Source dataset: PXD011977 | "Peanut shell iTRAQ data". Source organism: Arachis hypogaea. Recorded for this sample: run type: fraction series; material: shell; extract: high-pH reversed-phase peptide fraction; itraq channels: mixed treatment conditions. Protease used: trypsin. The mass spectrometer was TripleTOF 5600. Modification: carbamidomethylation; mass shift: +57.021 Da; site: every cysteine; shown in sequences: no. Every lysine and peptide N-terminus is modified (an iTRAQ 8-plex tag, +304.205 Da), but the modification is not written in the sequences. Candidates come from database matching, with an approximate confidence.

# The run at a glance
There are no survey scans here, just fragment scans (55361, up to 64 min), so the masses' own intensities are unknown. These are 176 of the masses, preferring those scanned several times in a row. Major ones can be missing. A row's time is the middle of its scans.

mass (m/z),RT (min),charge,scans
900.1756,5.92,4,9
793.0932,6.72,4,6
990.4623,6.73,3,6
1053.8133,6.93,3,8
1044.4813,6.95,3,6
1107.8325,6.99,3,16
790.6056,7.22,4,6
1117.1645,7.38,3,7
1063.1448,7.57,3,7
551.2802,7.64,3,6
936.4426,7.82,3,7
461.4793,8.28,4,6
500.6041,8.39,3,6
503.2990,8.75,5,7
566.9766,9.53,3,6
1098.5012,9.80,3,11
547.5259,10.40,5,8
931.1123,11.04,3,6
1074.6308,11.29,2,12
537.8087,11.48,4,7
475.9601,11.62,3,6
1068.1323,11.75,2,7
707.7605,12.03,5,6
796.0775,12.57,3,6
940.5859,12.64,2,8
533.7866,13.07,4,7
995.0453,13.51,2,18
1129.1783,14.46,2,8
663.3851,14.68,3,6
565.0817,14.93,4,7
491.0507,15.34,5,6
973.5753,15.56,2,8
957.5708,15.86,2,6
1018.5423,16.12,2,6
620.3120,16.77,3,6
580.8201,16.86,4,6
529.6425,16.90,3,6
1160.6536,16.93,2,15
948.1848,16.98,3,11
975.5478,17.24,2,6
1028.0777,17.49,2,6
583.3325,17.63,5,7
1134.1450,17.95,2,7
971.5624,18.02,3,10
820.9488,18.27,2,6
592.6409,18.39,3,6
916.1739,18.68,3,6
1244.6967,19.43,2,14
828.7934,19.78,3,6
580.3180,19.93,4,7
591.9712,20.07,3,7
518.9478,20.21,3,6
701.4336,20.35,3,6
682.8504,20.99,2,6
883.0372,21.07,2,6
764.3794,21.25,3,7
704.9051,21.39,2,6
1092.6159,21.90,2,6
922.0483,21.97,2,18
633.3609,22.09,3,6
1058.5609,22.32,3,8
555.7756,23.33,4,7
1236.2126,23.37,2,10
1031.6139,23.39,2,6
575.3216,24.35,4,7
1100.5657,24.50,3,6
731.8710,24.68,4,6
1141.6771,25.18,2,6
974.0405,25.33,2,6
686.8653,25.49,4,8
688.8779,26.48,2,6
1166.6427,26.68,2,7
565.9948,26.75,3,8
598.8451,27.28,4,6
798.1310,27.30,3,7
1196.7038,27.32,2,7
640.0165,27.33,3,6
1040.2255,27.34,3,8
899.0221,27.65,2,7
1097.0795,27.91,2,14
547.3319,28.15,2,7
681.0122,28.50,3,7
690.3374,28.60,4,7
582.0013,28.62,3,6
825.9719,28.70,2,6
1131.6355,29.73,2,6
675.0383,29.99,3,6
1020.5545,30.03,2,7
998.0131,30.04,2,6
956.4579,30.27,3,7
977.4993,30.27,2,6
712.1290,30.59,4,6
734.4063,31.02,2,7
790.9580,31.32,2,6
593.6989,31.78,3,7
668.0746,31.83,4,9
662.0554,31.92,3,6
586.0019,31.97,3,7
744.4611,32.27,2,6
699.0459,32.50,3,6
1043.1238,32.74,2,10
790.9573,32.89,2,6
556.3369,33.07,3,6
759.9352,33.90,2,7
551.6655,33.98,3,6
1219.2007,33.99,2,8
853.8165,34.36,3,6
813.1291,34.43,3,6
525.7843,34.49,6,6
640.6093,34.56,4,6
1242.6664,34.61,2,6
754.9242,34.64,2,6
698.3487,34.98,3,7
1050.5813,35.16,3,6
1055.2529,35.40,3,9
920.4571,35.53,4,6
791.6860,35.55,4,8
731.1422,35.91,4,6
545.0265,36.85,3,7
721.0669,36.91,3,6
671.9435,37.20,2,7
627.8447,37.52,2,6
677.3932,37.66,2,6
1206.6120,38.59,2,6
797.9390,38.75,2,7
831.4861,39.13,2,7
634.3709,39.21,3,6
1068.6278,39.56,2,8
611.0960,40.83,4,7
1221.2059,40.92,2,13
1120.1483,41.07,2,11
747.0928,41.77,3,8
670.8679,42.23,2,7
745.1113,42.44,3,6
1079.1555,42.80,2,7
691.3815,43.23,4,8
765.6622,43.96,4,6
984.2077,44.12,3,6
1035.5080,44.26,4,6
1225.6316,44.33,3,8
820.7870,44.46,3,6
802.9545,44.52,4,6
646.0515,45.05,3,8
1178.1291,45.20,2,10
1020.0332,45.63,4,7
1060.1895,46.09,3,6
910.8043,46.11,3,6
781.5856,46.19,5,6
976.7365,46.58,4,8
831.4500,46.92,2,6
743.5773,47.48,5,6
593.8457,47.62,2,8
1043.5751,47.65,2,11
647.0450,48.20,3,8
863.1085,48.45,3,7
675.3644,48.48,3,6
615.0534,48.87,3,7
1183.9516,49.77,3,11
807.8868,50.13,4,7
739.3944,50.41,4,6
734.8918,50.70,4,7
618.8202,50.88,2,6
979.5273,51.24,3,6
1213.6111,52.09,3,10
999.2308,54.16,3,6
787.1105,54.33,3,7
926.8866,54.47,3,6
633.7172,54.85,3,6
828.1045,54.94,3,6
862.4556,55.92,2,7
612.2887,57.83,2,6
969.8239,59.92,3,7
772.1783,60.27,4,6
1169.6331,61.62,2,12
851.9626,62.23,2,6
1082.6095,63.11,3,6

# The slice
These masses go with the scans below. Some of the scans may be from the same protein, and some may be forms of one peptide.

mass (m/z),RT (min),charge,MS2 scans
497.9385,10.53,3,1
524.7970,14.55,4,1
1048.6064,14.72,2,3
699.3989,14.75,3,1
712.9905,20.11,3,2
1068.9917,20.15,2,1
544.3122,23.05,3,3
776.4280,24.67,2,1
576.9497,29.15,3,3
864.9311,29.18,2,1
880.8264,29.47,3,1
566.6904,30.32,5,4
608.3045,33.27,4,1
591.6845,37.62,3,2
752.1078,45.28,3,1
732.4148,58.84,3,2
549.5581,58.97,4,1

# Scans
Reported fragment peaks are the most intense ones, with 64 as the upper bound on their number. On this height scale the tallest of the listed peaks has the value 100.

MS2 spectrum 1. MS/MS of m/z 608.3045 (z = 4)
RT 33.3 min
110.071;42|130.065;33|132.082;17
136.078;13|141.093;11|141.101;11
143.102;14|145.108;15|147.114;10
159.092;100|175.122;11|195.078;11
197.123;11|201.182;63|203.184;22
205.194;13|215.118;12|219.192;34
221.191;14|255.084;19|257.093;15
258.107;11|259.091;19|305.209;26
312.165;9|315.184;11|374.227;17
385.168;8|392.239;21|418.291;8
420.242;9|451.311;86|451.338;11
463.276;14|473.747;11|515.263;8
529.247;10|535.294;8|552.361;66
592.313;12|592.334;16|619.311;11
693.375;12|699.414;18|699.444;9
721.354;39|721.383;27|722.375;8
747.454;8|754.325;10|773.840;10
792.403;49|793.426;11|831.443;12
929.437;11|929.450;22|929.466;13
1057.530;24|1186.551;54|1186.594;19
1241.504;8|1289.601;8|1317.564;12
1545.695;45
Labelled peaks: 451.311 (y1), 552.361 (y2), 699.444 (y3), 392.239 (b1), 463.276 (b2), 592.334 (b3), 721.354 (b4), 792.403 (b5), 929.466 (b6), 1057.530 (b7), 1186.551 (b8), 1545.695 (b11), 258.107 (internal QE), 259.091 (internal EE), 110.071 (Imm-H), 159.092 (Imm-W), 305.209 (cleaved tag)
Interpretation: SAEEAHQEMLDWFTK - secure
Source protein: a variant or close relative of Dienelactone hydrolase domain-containing protein (Ahy_A04g021311, A0A445DKE3)

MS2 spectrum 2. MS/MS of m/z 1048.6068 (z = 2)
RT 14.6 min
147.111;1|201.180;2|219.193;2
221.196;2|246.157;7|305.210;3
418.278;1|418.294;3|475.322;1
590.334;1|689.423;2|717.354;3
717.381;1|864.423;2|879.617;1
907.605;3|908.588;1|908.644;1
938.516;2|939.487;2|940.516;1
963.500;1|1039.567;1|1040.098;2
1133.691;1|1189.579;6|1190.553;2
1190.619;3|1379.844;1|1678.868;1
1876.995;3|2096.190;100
Labelled peaks: 246.157 (y2), 717.354 (y7), 864.423 (y8), 963.500 (y9), 1189.579 (y11), 418.294 (b1), 475.322 (b2), 907.605 (b3), 1379.844 (b7), 879.617 (a3), 1040.098 (parent-NH3++), 2096.190 (parent)
Interpretation: LGKPEVFPASTDAR - secure
Source protein: N-acyl-aliphatic-L-amino acid amidohydrolase (Ahy_A04g018980, A0A445DF26)

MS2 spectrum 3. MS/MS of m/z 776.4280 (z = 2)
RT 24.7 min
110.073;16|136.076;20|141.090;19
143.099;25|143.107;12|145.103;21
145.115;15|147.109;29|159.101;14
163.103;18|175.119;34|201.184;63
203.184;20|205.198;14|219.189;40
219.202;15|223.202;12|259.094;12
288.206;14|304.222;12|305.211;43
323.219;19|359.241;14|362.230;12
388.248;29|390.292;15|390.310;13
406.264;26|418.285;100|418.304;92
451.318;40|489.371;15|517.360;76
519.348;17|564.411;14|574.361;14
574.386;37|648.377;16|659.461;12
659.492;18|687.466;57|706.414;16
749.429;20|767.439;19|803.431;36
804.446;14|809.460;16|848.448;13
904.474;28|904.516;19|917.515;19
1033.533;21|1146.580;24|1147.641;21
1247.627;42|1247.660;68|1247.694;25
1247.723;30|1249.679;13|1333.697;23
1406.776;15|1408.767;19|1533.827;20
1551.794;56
Labelled peaks: 175.119 (y1), 288.206 (y2), 359.241 (y3), 803.431 (y7), 904.474 (y8), 1033.533 (y9), 406.264 (b1), 519.348 (b2), 648.377 (b3), 749.429 (b4), 917.515 (b6), 767.439 (parent-H2O++), 305.211 (cleaved tag)
Interpretation: TIETPAFEALR - secure
Source protein: CTLH domain-containing protein (Ahy_B06g080976, A0A444YJL3)

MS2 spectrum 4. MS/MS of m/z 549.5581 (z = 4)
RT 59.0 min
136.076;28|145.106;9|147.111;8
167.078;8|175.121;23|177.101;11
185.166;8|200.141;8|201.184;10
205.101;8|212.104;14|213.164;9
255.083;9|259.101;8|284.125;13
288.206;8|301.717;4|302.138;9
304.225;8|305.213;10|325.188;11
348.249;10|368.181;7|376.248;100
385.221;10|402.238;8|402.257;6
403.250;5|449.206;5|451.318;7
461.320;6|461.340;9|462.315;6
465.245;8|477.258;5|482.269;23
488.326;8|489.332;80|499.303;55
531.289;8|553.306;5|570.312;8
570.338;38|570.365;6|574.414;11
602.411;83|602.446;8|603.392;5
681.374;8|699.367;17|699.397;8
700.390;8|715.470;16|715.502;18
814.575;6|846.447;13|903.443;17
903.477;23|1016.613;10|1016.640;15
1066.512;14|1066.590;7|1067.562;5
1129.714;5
Labelled peaks: 175.121 (y1), 288.206 (y2), 499.303 (y4), 570.338 (y5), 699.367 (y6), 1066.512 (y9), 376.248 (b1), 489.332 (b2), 602.411 (b3), 715.502 (b4), 1129.714 (b8), 385.221 (y3-NH3), 482.269 (y4-NH3), 553.306 (y5-NH3), 681.374 (y6-H2O), 348.249 (a1), 461.340 (a2), 574.414 (a3), 212.104 (internal PN), 325.188 (internal PNL), 449.206 (internal SDVF), 136.076 (Imm-Y), 305.213 (cleaved tag)
Interpretation: ALILISDVFGYEAPNLR - secure
Source protein: Dienelactone hydrolase domain-containing protein (Ahy_A04g021311, A0A445DKE3)

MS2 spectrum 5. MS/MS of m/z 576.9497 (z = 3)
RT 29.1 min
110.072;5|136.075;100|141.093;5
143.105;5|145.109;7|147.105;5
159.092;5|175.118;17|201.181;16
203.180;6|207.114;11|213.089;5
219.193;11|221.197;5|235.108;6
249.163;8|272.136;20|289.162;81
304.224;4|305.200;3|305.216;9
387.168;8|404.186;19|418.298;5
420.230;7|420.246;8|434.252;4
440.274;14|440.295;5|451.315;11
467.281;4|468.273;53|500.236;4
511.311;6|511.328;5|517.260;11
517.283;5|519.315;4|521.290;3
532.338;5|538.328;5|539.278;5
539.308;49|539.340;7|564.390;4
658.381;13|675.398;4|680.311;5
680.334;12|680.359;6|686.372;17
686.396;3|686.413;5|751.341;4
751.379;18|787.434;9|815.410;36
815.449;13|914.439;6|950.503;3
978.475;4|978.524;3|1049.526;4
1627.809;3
Labelled peaks: 175.118 (y1), 289.162 (y2), 404.186 (y3), 517.283 (y4), 680.334 (y5), 751.379 (y6), 914.439 (y7), 468.273 (b1), 539.308 (b2), 686.372 (b3), 815.410 (b4), 978.475 (b5), 1049.526 (b6), 272.136 (y2-NH3), 387.168 (y3-NH3), 500.236 (y4-NH3), 521.290 (b2-H2O), 440.274 (a1), 511.311 (a2), 658.381 (a3), 235.108 (internal YA), 136.075 (Imm-Y)
Interpretation: YAFEYAYLN(deam)NR - secure
Source protein: Isopropylmalate dehydrogenase-like domain-containing protein (Ahy_B07g088947, A0A444YFZ8)

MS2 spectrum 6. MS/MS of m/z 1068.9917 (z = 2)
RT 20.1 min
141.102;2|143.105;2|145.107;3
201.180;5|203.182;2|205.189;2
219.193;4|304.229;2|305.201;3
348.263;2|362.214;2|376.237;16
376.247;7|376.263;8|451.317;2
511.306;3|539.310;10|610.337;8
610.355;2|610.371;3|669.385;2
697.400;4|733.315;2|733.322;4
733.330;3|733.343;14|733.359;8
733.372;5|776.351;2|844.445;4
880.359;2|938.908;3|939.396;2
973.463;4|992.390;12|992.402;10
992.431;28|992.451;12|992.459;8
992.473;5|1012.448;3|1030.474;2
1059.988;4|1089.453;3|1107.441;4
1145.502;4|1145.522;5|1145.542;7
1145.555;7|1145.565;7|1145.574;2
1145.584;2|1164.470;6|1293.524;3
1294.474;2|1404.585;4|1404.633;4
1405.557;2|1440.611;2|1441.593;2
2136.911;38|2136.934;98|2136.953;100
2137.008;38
Labelled peaks: 733.343 (y7), 992.431 (y10), 1107.441 (y11), 1164.470 (y12), 1293.524 (y13), 1440.611 (y14), 376.247 (b1), 539.310 (b2), 610.355 (b3), 844.445 (b5), 1145.542 (b8), 1404.633 (b11), 938.908 (b16++), 1089.453 (y11-H2O), 511.306 (a2), 1059.988 (parent-H2O++), 2136.953 (parent)
Interpretation: AYASFEGN(deam)GSDGGSRDEL - secure
Source protein: N-acyl-aliphatic-L-amino acid amidohydrolase (Ahy_A04g018980, A0A445DF26)

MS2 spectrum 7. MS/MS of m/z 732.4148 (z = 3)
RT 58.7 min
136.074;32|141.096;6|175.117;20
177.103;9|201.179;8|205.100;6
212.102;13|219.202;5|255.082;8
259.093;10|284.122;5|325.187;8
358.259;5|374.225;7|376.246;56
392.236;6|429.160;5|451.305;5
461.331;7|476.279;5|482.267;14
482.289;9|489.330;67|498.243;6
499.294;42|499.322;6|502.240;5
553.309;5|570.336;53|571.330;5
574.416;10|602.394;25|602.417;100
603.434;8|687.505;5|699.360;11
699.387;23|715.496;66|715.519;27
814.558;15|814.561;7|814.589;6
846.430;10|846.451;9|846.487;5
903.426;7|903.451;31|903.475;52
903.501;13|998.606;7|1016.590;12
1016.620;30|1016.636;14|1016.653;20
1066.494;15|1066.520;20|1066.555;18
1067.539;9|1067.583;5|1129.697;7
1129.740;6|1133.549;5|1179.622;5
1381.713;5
Same neutral mass as scan 4, at another charge and at about the same time. Shared peaks include that scan's b2, b3, b4, b8, y1, y4, y5 and y9.
Labelled peaks: 175.117 (y1), 499.294 (y4), 570.336 (y5), 1066.520 (y9), 376.246 (b1), 489.330 (b2), 602.417 (b3), 715.496 (b4), 1129.697 (b8), 482.267 (y4-NH3), 553.309 (y5-NH3), 461.331 (a2), 574.416 (a3), 687.505 (a4), 212.102 (internal PN), 325.187 (internal PNL), 136.074 (Imm-Y)
Interpretation: ALILISDVFGYEAPNLR - secure
Source protein: Dienelactone hydrolase domain-containing protein (Ahy_A04g021311, A0A445DKE3)

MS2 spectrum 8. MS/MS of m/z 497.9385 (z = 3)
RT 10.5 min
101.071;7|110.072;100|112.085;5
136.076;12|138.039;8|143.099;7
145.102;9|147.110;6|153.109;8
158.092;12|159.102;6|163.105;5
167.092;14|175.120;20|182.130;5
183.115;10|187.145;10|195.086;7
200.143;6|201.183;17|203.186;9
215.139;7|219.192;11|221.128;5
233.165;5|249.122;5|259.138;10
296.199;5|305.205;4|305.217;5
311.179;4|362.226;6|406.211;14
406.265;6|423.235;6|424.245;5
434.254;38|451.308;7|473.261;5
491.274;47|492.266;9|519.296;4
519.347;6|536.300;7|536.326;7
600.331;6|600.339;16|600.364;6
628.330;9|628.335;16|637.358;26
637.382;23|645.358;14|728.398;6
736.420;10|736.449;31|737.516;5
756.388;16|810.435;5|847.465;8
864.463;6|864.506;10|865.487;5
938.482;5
Labelled peaks: 175.120 (y1), 423.235 (y3), 536.326 (y4), 637.358 (y5), 736.449 (y6), 864.506 (y7), 434.254 (b1), 491.274 (b2), 628.335 (b3), 756.388 (b4), 158.092 (y1-NH3), 259.138 (y2-NH3), 406.211 (y3-NH3), 519.296 (y4-NH3), 847.465 (y7-NH3), 424.245 (y7-NH3++), 473.261 (b2-H2O), 938.482 (b6-H2O), 600.331 (b8-NH3++), 406.265 (a1), 600.339 (a3), 728.398 (a4), 492.266 (parent-NH3+++), 167.092 (internal GH-CO), 187.145 (internal TL-CO), 195.086 (internal GH), 215.139 (internal TL), 221.128 (internal FT-CO), 249.122 (internal FT), 101.071 (Imm-Q), 110.072 (Imm-H)
Interpretation: EGHQVTLFTR - secure
Source protein: NAD-dependent epimerase/dehydratase domain-containing protein (Ahy_A02g009633, A0A445EHL4)

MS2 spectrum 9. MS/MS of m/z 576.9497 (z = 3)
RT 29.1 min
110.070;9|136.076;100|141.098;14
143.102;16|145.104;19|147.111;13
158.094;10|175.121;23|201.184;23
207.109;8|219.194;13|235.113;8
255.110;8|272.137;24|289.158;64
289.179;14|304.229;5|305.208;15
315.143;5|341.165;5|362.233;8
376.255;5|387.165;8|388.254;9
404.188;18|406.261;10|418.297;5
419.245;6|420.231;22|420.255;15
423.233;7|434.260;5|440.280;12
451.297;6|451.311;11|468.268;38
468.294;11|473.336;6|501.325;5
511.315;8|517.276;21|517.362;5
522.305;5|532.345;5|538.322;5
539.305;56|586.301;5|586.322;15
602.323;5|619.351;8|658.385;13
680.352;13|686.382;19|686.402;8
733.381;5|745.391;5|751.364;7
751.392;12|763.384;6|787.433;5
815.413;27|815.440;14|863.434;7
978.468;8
Same precursor as scan 5 and at about the same time. The peaks in common include scan 5's b3, b4, b5, y1, y2, y3, y4 and y6.
Labelled peaks: 175.121 (y1), 289.158 (y2), 404.188 (y3), 517.276 (y4), 751.364 (y6), 468.268 (b1), 539.305 (b2), 686.382 (b3), 815.413 (b4), 978.468 (b5), 158.094 (y1-NH3), 272.137 (y2-NH3), 387.165 (y3-NH3), 440.280 (a1), 511.315 (a2), 658.385 (a3), 136.076 (Imm-Y), 305.208 (cleaved tag)
Interpretation: YAFEYAYLN(deam)NR - secure
Source protein: Isopropylmalate dehydrogenase-like domain-containing protein (Ahy_B07g088947, A0A444YFZ8)

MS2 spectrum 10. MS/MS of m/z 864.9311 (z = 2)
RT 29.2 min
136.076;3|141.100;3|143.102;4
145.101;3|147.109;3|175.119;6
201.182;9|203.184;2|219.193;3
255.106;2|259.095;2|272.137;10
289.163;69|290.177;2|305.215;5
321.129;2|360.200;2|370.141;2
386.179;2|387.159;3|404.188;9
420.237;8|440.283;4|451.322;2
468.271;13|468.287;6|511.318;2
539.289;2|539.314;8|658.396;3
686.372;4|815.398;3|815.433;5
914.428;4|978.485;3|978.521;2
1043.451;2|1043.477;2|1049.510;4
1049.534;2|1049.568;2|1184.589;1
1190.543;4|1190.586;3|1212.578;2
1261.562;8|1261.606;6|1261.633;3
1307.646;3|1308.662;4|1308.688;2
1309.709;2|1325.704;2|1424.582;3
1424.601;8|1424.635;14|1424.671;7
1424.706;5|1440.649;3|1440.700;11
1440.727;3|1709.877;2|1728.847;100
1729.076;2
Same neutral mass as scan 5, at another charge and at about the same time. The peaks in common include scan 5's b2, b3, b5, b6, y1, y2, y3 and y7.
Labelled peaks: 175.119 (y1), 289.163 (y2), 404.188 (y3), 914.428 (y7), 1043.477 (y8), 1190.543 (y9), 1261.606 (y10), 468.271 (b1), 539.314 (b2), 686.372 (b3), 815.433 (b4), 978.485 (b5), 1049.534 (b6), 1212.578 (b7), 1440.700 (b9), 272.137 (y2-NH3), 386.179 (y3-H2O), 387.159 (y3-NH3), 1307.646 (b8-H2O), 440.283 (a1), 511.318 (a2), 658.396 (a3), 1184.589 (a7), 1728.847 (parent), 136.076 (Imm-Y)
Interpretation: YAFEYAYLN(deam)NR - secure
Source protein: Isopropylmalate dehydrogenase-like domain-containing protein (Ahy_B07g088947, A0A444YFZ8)

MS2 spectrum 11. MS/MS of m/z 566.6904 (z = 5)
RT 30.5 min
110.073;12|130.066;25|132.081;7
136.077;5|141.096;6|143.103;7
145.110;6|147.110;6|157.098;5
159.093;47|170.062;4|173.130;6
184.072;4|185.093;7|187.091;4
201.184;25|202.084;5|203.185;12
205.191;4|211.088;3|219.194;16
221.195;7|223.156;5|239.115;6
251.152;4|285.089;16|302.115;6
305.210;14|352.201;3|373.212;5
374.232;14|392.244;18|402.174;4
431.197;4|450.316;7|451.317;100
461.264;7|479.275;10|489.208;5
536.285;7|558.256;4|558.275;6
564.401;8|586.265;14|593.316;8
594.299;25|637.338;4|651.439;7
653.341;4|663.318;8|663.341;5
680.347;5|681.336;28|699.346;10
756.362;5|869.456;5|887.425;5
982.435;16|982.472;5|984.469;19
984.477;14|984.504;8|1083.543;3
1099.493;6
Labelled peaks: nothing assigned
Interpretation: none found

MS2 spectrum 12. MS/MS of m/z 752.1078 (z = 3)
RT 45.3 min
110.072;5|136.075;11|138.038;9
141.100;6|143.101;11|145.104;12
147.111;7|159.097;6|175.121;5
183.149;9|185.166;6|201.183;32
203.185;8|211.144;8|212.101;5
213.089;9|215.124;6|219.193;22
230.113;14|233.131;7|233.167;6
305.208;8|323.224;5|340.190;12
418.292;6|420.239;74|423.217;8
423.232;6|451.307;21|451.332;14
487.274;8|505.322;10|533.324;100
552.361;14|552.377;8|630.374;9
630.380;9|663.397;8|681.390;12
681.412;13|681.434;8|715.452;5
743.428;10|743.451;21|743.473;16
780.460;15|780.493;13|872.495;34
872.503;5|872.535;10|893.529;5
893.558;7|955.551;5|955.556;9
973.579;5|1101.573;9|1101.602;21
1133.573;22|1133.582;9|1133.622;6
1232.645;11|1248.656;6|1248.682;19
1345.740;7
Labelled peaks: 552.361 (y2), 681.412 (y3), 893.558 (y5), 420.239 (b1), 533.324 (b2), 630.374 (b3), 743.451 (b4), 872.503 (b5), 1101.602 (b7), 1248.682 (b8), 663.397 (y3-H2O), 955.551 (b6-H2O), 505.322 (a2)
Interpretation: DIPLETQFLLVETK - secure
Source protein: galactinol--sucrose galactosyltransferase (Ahy_A01g001246, A0A445EMH6)

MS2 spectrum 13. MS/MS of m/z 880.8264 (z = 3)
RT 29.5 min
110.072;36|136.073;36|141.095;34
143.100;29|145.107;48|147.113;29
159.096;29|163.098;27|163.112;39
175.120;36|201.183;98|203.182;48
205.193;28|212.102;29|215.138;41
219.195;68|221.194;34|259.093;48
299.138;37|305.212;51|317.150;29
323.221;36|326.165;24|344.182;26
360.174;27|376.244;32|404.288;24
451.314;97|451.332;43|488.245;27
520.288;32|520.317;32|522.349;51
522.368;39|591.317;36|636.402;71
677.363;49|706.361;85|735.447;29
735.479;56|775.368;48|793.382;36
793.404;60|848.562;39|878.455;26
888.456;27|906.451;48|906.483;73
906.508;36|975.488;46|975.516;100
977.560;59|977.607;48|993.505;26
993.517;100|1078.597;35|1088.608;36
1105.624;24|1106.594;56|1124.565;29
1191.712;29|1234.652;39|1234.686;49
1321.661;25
Labelled peaks: 451.314 (y1), 522.349 (y2), 636.402 (y3), 735.479 (y4), 848.562 (y5), 977.607 (y6), 1191.712 (y8), 706.361 (b4), 793.404 (b5), 906.483 (b6), 993.517 (b7), 1106.594 (b8), 1234.652 (b9), 888.456 (b6-H2O), 975.516 (b7-H2O), 1088.608 (b8-H2O), 1078.597 (a8), 344.182 (internal TIE), 305.212 (cleaved tag)
Interpretation: SQADSLSLQSQTIELVNAK - secure
Source protein: N-acyl-aliphatic-L-amino acid amidohydrolase (Ahy_A04g018980, A0A445DF26)

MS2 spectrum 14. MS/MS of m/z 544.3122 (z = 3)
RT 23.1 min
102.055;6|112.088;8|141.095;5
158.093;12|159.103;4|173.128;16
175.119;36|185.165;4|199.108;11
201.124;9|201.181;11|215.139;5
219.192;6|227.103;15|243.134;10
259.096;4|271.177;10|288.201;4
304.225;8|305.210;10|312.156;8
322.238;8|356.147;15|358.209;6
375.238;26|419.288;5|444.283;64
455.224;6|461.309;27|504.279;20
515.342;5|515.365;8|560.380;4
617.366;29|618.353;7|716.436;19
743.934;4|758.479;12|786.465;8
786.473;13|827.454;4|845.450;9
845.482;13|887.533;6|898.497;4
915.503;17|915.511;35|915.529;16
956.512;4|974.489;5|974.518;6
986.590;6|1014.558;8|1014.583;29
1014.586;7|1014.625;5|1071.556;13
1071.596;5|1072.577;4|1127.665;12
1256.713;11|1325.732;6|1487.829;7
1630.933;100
Labelled peaks: 175.119 (y1), 288.201 (y2), 375.238 (y3), 504.279 (y4), 617.366 (y5), 716.436 (y6), 845.482 (y7), 974.518 (y8), 1071.556 (y9), 461.309 (b1), 560.380 (b2), 786.473 (b4), 915.529 (b5), 1014.586 (b6), 1127.665 (b7), 1256.713 (b8), 158.093 (y1-NH3), 271.177 (y2-NH3), 358.209 (y3-NH3), 827.454 (y7-H2O), 956.512 (y8-H2O), 898.497 (b5-NH3), 1325.732 (b9-H2O), 758.479 (a4), 986.590 (a6), 1630.933 (parent), 356.147 (internal PEE), 102.055 (Imm-E), 112.088 (Imm-R-NH3), 305.210 (cleaved tag)
Interpretation: RVPEEVLESIR - secure
Source protein: Isopropylmalate dehydrogenase-like domain-containing protein (Ahy_B07g088947, A0A444YFZ8)

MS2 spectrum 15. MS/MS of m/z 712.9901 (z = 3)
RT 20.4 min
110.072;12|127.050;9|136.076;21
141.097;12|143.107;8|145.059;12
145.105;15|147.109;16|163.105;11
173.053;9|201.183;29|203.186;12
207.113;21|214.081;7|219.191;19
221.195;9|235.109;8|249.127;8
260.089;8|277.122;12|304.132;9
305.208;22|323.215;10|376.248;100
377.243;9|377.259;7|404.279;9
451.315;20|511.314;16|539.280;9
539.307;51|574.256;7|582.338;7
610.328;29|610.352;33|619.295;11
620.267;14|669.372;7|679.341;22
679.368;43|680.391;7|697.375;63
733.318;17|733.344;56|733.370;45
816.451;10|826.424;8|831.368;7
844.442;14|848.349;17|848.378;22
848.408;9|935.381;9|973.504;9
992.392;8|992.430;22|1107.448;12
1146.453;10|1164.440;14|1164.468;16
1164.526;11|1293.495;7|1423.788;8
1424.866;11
The same neutral mass as scan 6, at another charge and at about the same time. The peaks in common include scan 6's b1, b2, b3, b5, y7, y10, y11 and y12.
Labelled peaks: 619.295 (y5), 733.344 (y7), 848.378 (y8), 992.430 (y10), 1107.448 (y11), 1164.468 (y12), 1293.495 (y13), 376.248 (b1), 539.307 (b2), 610.352 (b3), 697.375 (b4), 844.442 (b5), 973.504 (b6), 1146.453 (y12-H2O), 679.368 (b4-H2O), 826.424 (b5-H2O), 511.314 (a2), 816.451 (a5), 127.050 (internal GS-H2O), 145.059 (internal GS), 173.053 (internal GN(deam)), 260.089 (internal N(deam)GS), 136.076 (Imm-Y), 305.208 (cleaved tag)
Interpretation: AYASFEGN(deam)GSDGGSRDEL - secure
Source protein: N-acyl-aliphatic-L-amino acid amidohydrolase (Ahy_A04g018980, A0A445DF26)

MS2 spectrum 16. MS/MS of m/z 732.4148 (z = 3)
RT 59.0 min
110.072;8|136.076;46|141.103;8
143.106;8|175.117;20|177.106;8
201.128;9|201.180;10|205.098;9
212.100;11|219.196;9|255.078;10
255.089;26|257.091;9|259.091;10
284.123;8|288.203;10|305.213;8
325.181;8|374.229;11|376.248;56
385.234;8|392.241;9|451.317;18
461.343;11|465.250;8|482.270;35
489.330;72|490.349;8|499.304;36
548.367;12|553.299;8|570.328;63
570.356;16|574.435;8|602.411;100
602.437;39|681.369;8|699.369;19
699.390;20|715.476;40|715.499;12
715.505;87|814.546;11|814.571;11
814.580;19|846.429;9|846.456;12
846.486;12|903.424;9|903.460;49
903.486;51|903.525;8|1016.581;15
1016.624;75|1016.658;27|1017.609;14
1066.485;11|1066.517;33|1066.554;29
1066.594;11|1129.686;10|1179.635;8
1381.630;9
Same precursor as scan 7 and at about the same time. Shared peaks include scan 7's b2, b3, b4, b8, y1, y4, y5 and y9.
Labelled peaks: 175.117 (y1), 288.203 (y2), 499.304 (y4), 570.328 (y5), 699.369 (y6), 1066.517 (y9), 376.248 (b1), 489.330 (b2), 602.411 (b3), 715.499 (b4), 1129.686 (b8), 482.270 (y4-NH3), 553.299 (y5-NH3), 681.369 (y6-H2O), 461.343 (a2), 136.076 (Imm-Y)
Interpretation: ALILISDVFGYEAPNLR - secure
Source protein: Dienelactone hydrolase domain-containing protein (Ahy_A04g021311, A0A445DKE3)

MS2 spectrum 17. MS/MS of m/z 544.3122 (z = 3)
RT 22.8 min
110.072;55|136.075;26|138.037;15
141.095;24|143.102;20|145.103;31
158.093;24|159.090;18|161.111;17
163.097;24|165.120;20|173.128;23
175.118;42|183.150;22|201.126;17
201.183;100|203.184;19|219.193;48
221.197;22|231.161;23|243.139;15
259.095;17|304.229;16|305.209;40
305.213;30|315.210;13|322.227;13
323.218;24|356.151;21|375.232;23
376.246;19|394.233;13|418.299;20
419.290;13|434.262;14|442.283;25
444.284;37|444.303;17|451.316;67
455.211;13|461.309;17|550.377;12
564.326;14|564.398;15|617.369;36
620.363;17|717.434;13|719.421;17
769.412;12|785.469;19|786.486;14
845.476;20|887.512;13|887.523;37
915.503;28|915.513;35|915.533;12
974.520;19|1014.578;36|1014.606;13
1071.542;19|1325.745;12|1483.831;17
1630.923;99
The same precursor as scan 14 and at about the same time. Shared peaks include scan 14's b4, b5, b6, y1, y3, y5, y7 and y8.
Labelled peaks: 175.118 (y1), 375.232 (y3), 617.369 (y5), 845.476 (y7), 974.520 (y8), 461.309 (b1), 231.161 (b1++), 786.486 (b4), 915.513 (b5), 1014.578 (b6), 158.093 (y1-NH3), 1325.745 (b9-H2O), 887.523 (a5), 305.213 (cleaved tag)
Interpretation: RVPEEVLESIR - secure
Source protein: Isopropylmalate dehydrogenase-like domain-containing protein (Ahy_B07g088947, A0A444YFZ8)

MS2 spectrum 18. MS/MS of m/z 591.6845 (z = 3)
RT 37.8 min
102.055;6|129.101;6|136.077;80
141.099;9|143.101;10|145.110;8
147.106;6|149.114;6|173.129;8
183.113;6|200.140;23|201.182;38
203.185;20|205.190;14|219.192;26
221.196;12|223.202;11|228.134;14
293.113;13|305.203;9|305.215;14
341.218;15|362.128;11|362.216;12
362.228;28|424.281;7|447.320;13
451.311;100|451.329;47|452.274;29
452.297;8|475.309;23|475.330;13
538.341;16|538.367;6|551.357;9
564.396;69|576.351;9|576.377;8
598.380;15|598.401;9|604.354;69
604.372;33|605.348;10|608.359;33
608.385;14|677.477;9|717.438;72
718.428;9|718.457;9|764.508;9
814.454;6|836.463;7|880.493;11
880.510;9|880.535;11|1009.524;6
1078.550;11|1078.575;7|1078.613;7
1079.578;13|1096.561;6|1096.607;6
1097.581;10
Labelled peaks: 451.311 (y1), 564.396 (y2), 677.477 (y3), 764.508 (y4), 362.228 (b1), 475.309 (b2), 604.354 (b3), 717.438 (b4), 880.493 (b5), 1096.561 (b7), 576.351 (y7-H2O++), 1078.550 (b7-H2O), 447.320 (a2), 136.077 (Imm-Y)
Interpretation: GIEIYESIIK - secure
Source protein: N-acyl-aliphatic-L-amino acid amidohydrolase (Ahy_A04g018980, A0A445DF26)

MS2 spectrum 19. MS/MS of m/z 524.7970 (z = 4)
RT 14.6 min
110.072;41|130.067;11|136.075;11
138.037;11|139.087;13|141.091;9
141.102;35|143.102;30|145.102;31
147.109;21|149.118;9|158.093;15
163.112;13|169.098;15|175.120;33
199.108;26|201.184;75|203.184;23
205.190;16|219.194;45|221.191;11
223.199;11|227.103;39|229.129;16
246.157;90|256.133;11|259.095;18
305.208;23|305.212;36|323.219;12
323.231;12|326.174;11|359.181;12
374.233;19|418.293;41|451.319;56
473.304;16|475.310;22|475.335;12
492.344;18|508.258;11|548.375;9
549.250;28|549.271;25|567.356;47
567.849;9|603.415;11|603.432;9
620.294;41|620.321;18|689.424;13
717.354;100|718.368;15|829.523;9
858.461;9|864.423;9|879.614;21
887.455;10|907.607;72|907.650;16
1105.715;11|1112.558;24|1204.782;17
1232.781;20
The same neutral mass as scan 2, in a different charge state and at about the same time. Recurring here: that scan's b1, b2, b3, y2, y7 and y8.
Labelled peaks: 175.120 (y1), 246.157 (y2), 549.271 (y5), 620.294 (y6), 717.354 (y7), 359.181 (y7++), 864.423 (y8), 418.293 (b1), 475.310 (b2), 907.607 (b3), 567.356 (b5++), 1232.781 (b6), 158.093 (y1-NH3), 229.129 (y2-NH3), 879.614 (a3), 1204.782 (a6), 326.174 (internal PEV), 305.212 (cleaved tag)
Interpretation: LGKPEVFPASTDAR - secure
Source protein: N-acyl-aliphatic-L-amino acid amidohydrolase (Ahy_A04g018980, A0A445DF26)

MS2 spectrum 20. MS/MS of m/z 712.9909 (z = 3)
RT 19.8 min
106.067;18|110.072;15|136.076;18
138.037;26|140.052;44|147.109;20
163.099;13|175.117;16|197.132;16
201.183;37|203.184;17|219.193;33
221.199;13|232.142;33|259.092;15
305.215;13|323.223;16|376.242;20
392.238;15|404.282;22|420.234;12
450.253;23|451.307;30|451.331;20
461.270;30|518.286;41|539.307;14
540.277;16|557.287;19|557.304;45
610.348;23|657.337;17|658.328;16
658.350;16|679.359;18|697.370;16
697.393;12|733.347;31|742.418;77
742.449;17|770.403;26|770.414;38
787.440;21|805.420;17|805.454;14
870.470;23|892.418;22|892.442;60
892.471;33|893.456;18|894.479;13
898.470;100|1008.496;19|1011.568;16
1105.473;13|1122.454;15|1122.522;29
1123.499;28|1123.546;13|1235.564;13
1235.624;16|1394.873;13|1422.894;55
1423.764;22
Labelled peaks: 733.347 (y7), 376.242 (b1), 539.307 (b2), 610.348 (b3), 697.393 (b4), 658.328 (y6-H2O), 679.359 (b4-H2O), 136.076 (Imm-Y)
Interpretation: AYASFEGN(deam)GSDGGSRDEL - outside chance; else AYASFEGNGSDGGSRDEL as its M+1 isotope - outside chance
Deamidation and a 13C precursor both add about 1 Da.
Source protein: N-acyl-aliphatic-L-amino acid amidohydrolase (Ahy_A04g018980, A0A445DF26), if the peptide is right

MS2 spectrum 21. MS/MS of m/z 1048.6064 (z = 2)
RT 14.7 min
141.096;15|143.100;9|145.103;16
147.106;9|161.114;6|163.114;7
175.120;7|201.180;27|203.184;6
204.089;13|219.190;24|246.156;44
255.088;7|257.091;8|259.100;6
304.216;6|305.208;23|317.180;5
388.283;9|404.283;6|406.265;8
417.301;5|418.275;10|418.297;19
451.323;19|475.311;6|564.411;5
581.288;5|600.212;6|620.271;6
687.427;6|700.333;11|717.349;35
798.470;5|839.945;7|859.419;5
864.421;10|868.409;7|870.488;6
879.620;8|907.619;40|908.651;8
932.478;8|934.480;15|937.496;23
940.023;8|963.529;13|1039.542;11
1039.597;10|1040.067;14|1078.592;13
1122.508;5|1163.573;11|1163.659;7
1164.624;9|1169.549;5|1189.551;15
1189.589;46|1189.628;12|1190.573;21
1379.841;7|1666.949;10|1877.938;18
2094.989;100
Same precursor as scan 2 and at about the same time. Shared peaks include scan 2's b1, b2, b3, b7, y2, y7, y8 and y11.
Labelled peaks: 175.120 (y1), 246.156 (y2), 717.349 (y7), 864.421 (y8), 1189.589 (y11), 839.945 (y13++), 418.297 (b1), 475.311 (b2), 907.619 (b3), 1379.841 (b7), 700.333 (y7-NH3), 879.620 (a3), 1039.597 (parent-H2O++)
Interpretation: LGKPEVFPASTDAR - secure
Source protein: N-acyl-aliphatic-L-amino acid amidohydrolase (Ahy_A04g018980, A0A445DF26)

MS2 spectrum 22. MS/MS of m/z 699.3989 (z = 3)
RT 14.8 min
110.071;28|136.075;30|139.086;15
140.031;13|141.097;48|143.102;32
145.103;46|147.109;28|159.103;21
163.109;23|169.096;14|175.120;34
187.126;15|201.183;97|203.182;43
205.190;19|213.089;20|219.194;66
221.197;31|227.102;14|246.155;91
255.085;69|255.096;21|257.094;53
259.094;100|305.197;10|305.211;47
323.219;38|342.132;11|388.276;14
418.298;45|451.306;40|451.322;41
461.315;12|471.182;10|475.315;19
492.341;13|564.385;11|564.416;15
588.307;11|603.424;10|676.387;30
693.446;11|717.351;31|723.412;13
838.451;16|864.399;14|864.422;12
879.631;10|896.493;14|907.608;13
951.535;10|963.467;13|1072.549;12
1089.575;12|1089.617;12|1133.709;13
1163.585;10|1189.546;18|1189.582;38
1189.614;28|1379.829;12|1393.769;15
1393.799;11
The same neutral mass as scan 19, in a different charge state and at about the same time. Shared peaks include that scan's b1, b2, b3, y1, y2, y7 and y8.
Labelled peaks: 175.120 (y1), 246.155 (y2), 717.351 (y7), 864.422 (y8), 1189.582 (y11), 418.298 (b1), 475.315 (b2), 907.608 (b3), 1133.709 (b5), 1379.829 (b7), 879.631 (a3), 305.211 (cleaved tag)
Interpretation: LGKPEVFPASTDAR - secure
Source protein: N-acyl-aliphatic-L-amino acid amidohydrolase (Ahy_A04g018980, A0A445DF26)

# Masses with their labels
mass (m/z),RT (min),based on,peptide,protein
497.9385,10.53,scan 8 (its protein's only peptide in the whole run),EGHQVTLFTR,NAD-dependent epimerase/dehydratase domain-containing protein (A0A445EHL4) (rests on one peptide)
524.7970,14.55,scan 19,LGKPEVFPASTDAR,N-acyl-aliphatic-L-amino acid amidohydrolase (A0A445DF26)
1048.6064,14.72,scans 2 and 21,LGKPEVFPASTDAR,N-acyl-aliphatic-L-amino acid amidohydrolase (A0A445DF26)
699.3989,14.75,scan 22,LGKPEVFPASTDAR,N-acyl-aliphatic-L-amino acid amidohydrolase (A0A445DF26)
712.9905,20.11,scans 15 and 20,AYASFEGN(deam)GSDGGSRDEL,N-acyl-aliphatic-L-amino acid amidohydrolase (A0A445DF26)
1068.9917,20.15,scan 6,AYASFEGN(deam)GSDGGSRDEL,N-acyl-aliphatic-L-amino acid amidohydrolase (A0A445DF26)
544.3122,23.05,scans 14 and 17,RVPEEVLESIR,Isopropylmalate dehydrogenase-like domain-containing protein (A0A444YFZ8)
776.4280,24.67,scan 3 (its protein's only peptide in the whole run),TIETPAFEALR,CTLH domain-containing protein (A0A444YJL3) (rests on one peptide)
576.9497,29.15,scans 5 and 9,YAFEYAYLN(deam)NR,Isopropylmalate dehydrogenase-like domain-containing protein (A0A444YFZ8)
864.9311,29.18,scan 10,YAFEYAYLN(deam)NR,Isopropylmalate dehydrogenase-like domain-containing protein (A0A444YFZ8)
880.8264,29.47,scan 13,SQADSLSLQSQTIELVNAK,N-acyl-aliphatic-L-amino acid amidohydrolase (A0A445DF26)
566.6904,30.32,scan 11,unlabelled,-
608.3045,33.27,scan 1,SAEEAHQEMLDWFTK,a variant or close relative of Dienelactone hydrolase domain-containing protein (A0A445DKE3)
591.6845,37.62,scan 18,GIEIYESIIK,N-acyl-aliphatic-L-amino acid amidohydrolase (A0A445DF26)
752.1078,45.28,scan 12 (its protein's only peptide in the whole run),DIPLETQFLLVETK,galactinol--sucrose galactosyltransferase (A0A445EMH6) (rests on one peptide)
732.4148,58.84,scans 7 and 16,ALILISDVFGYEAPNLR,Dienelactone hydrolase domain-containing protein (A0A445DKE3)
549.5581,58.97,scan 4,ALILISDVFGYEAPNLR,Dienelactone hydrolase domain-containing protein (A0A445DKE3)

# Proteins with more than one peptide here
- Scans 1, 4, 7 and 16: 2 peptides of Dienelactone hydrolase domain-containing protein (Ahy_A04g021311, A0A445DKE3) or of its close relatives.
- Scans 2, 6, 13, 15, 18, 19, 21 and 22: 4 peptides of N-acyl-aliphatic-L-amino acid amidohydrolase (Ahy_A04g018980, A0A445DF26). These scans cover residues 66-84, 379-392 and 429-456 of its 456 residues. Scan 20 may belong here too.
- Scans 5, 9, 10, 14 and 17: 2 peptides of Isopropylmalate dehydrogenase-like domain-containing protein (Ahy_B07g088947, A0A444YFZ8). These scans cover residues 81-91 and 184-194 of its 387 residues.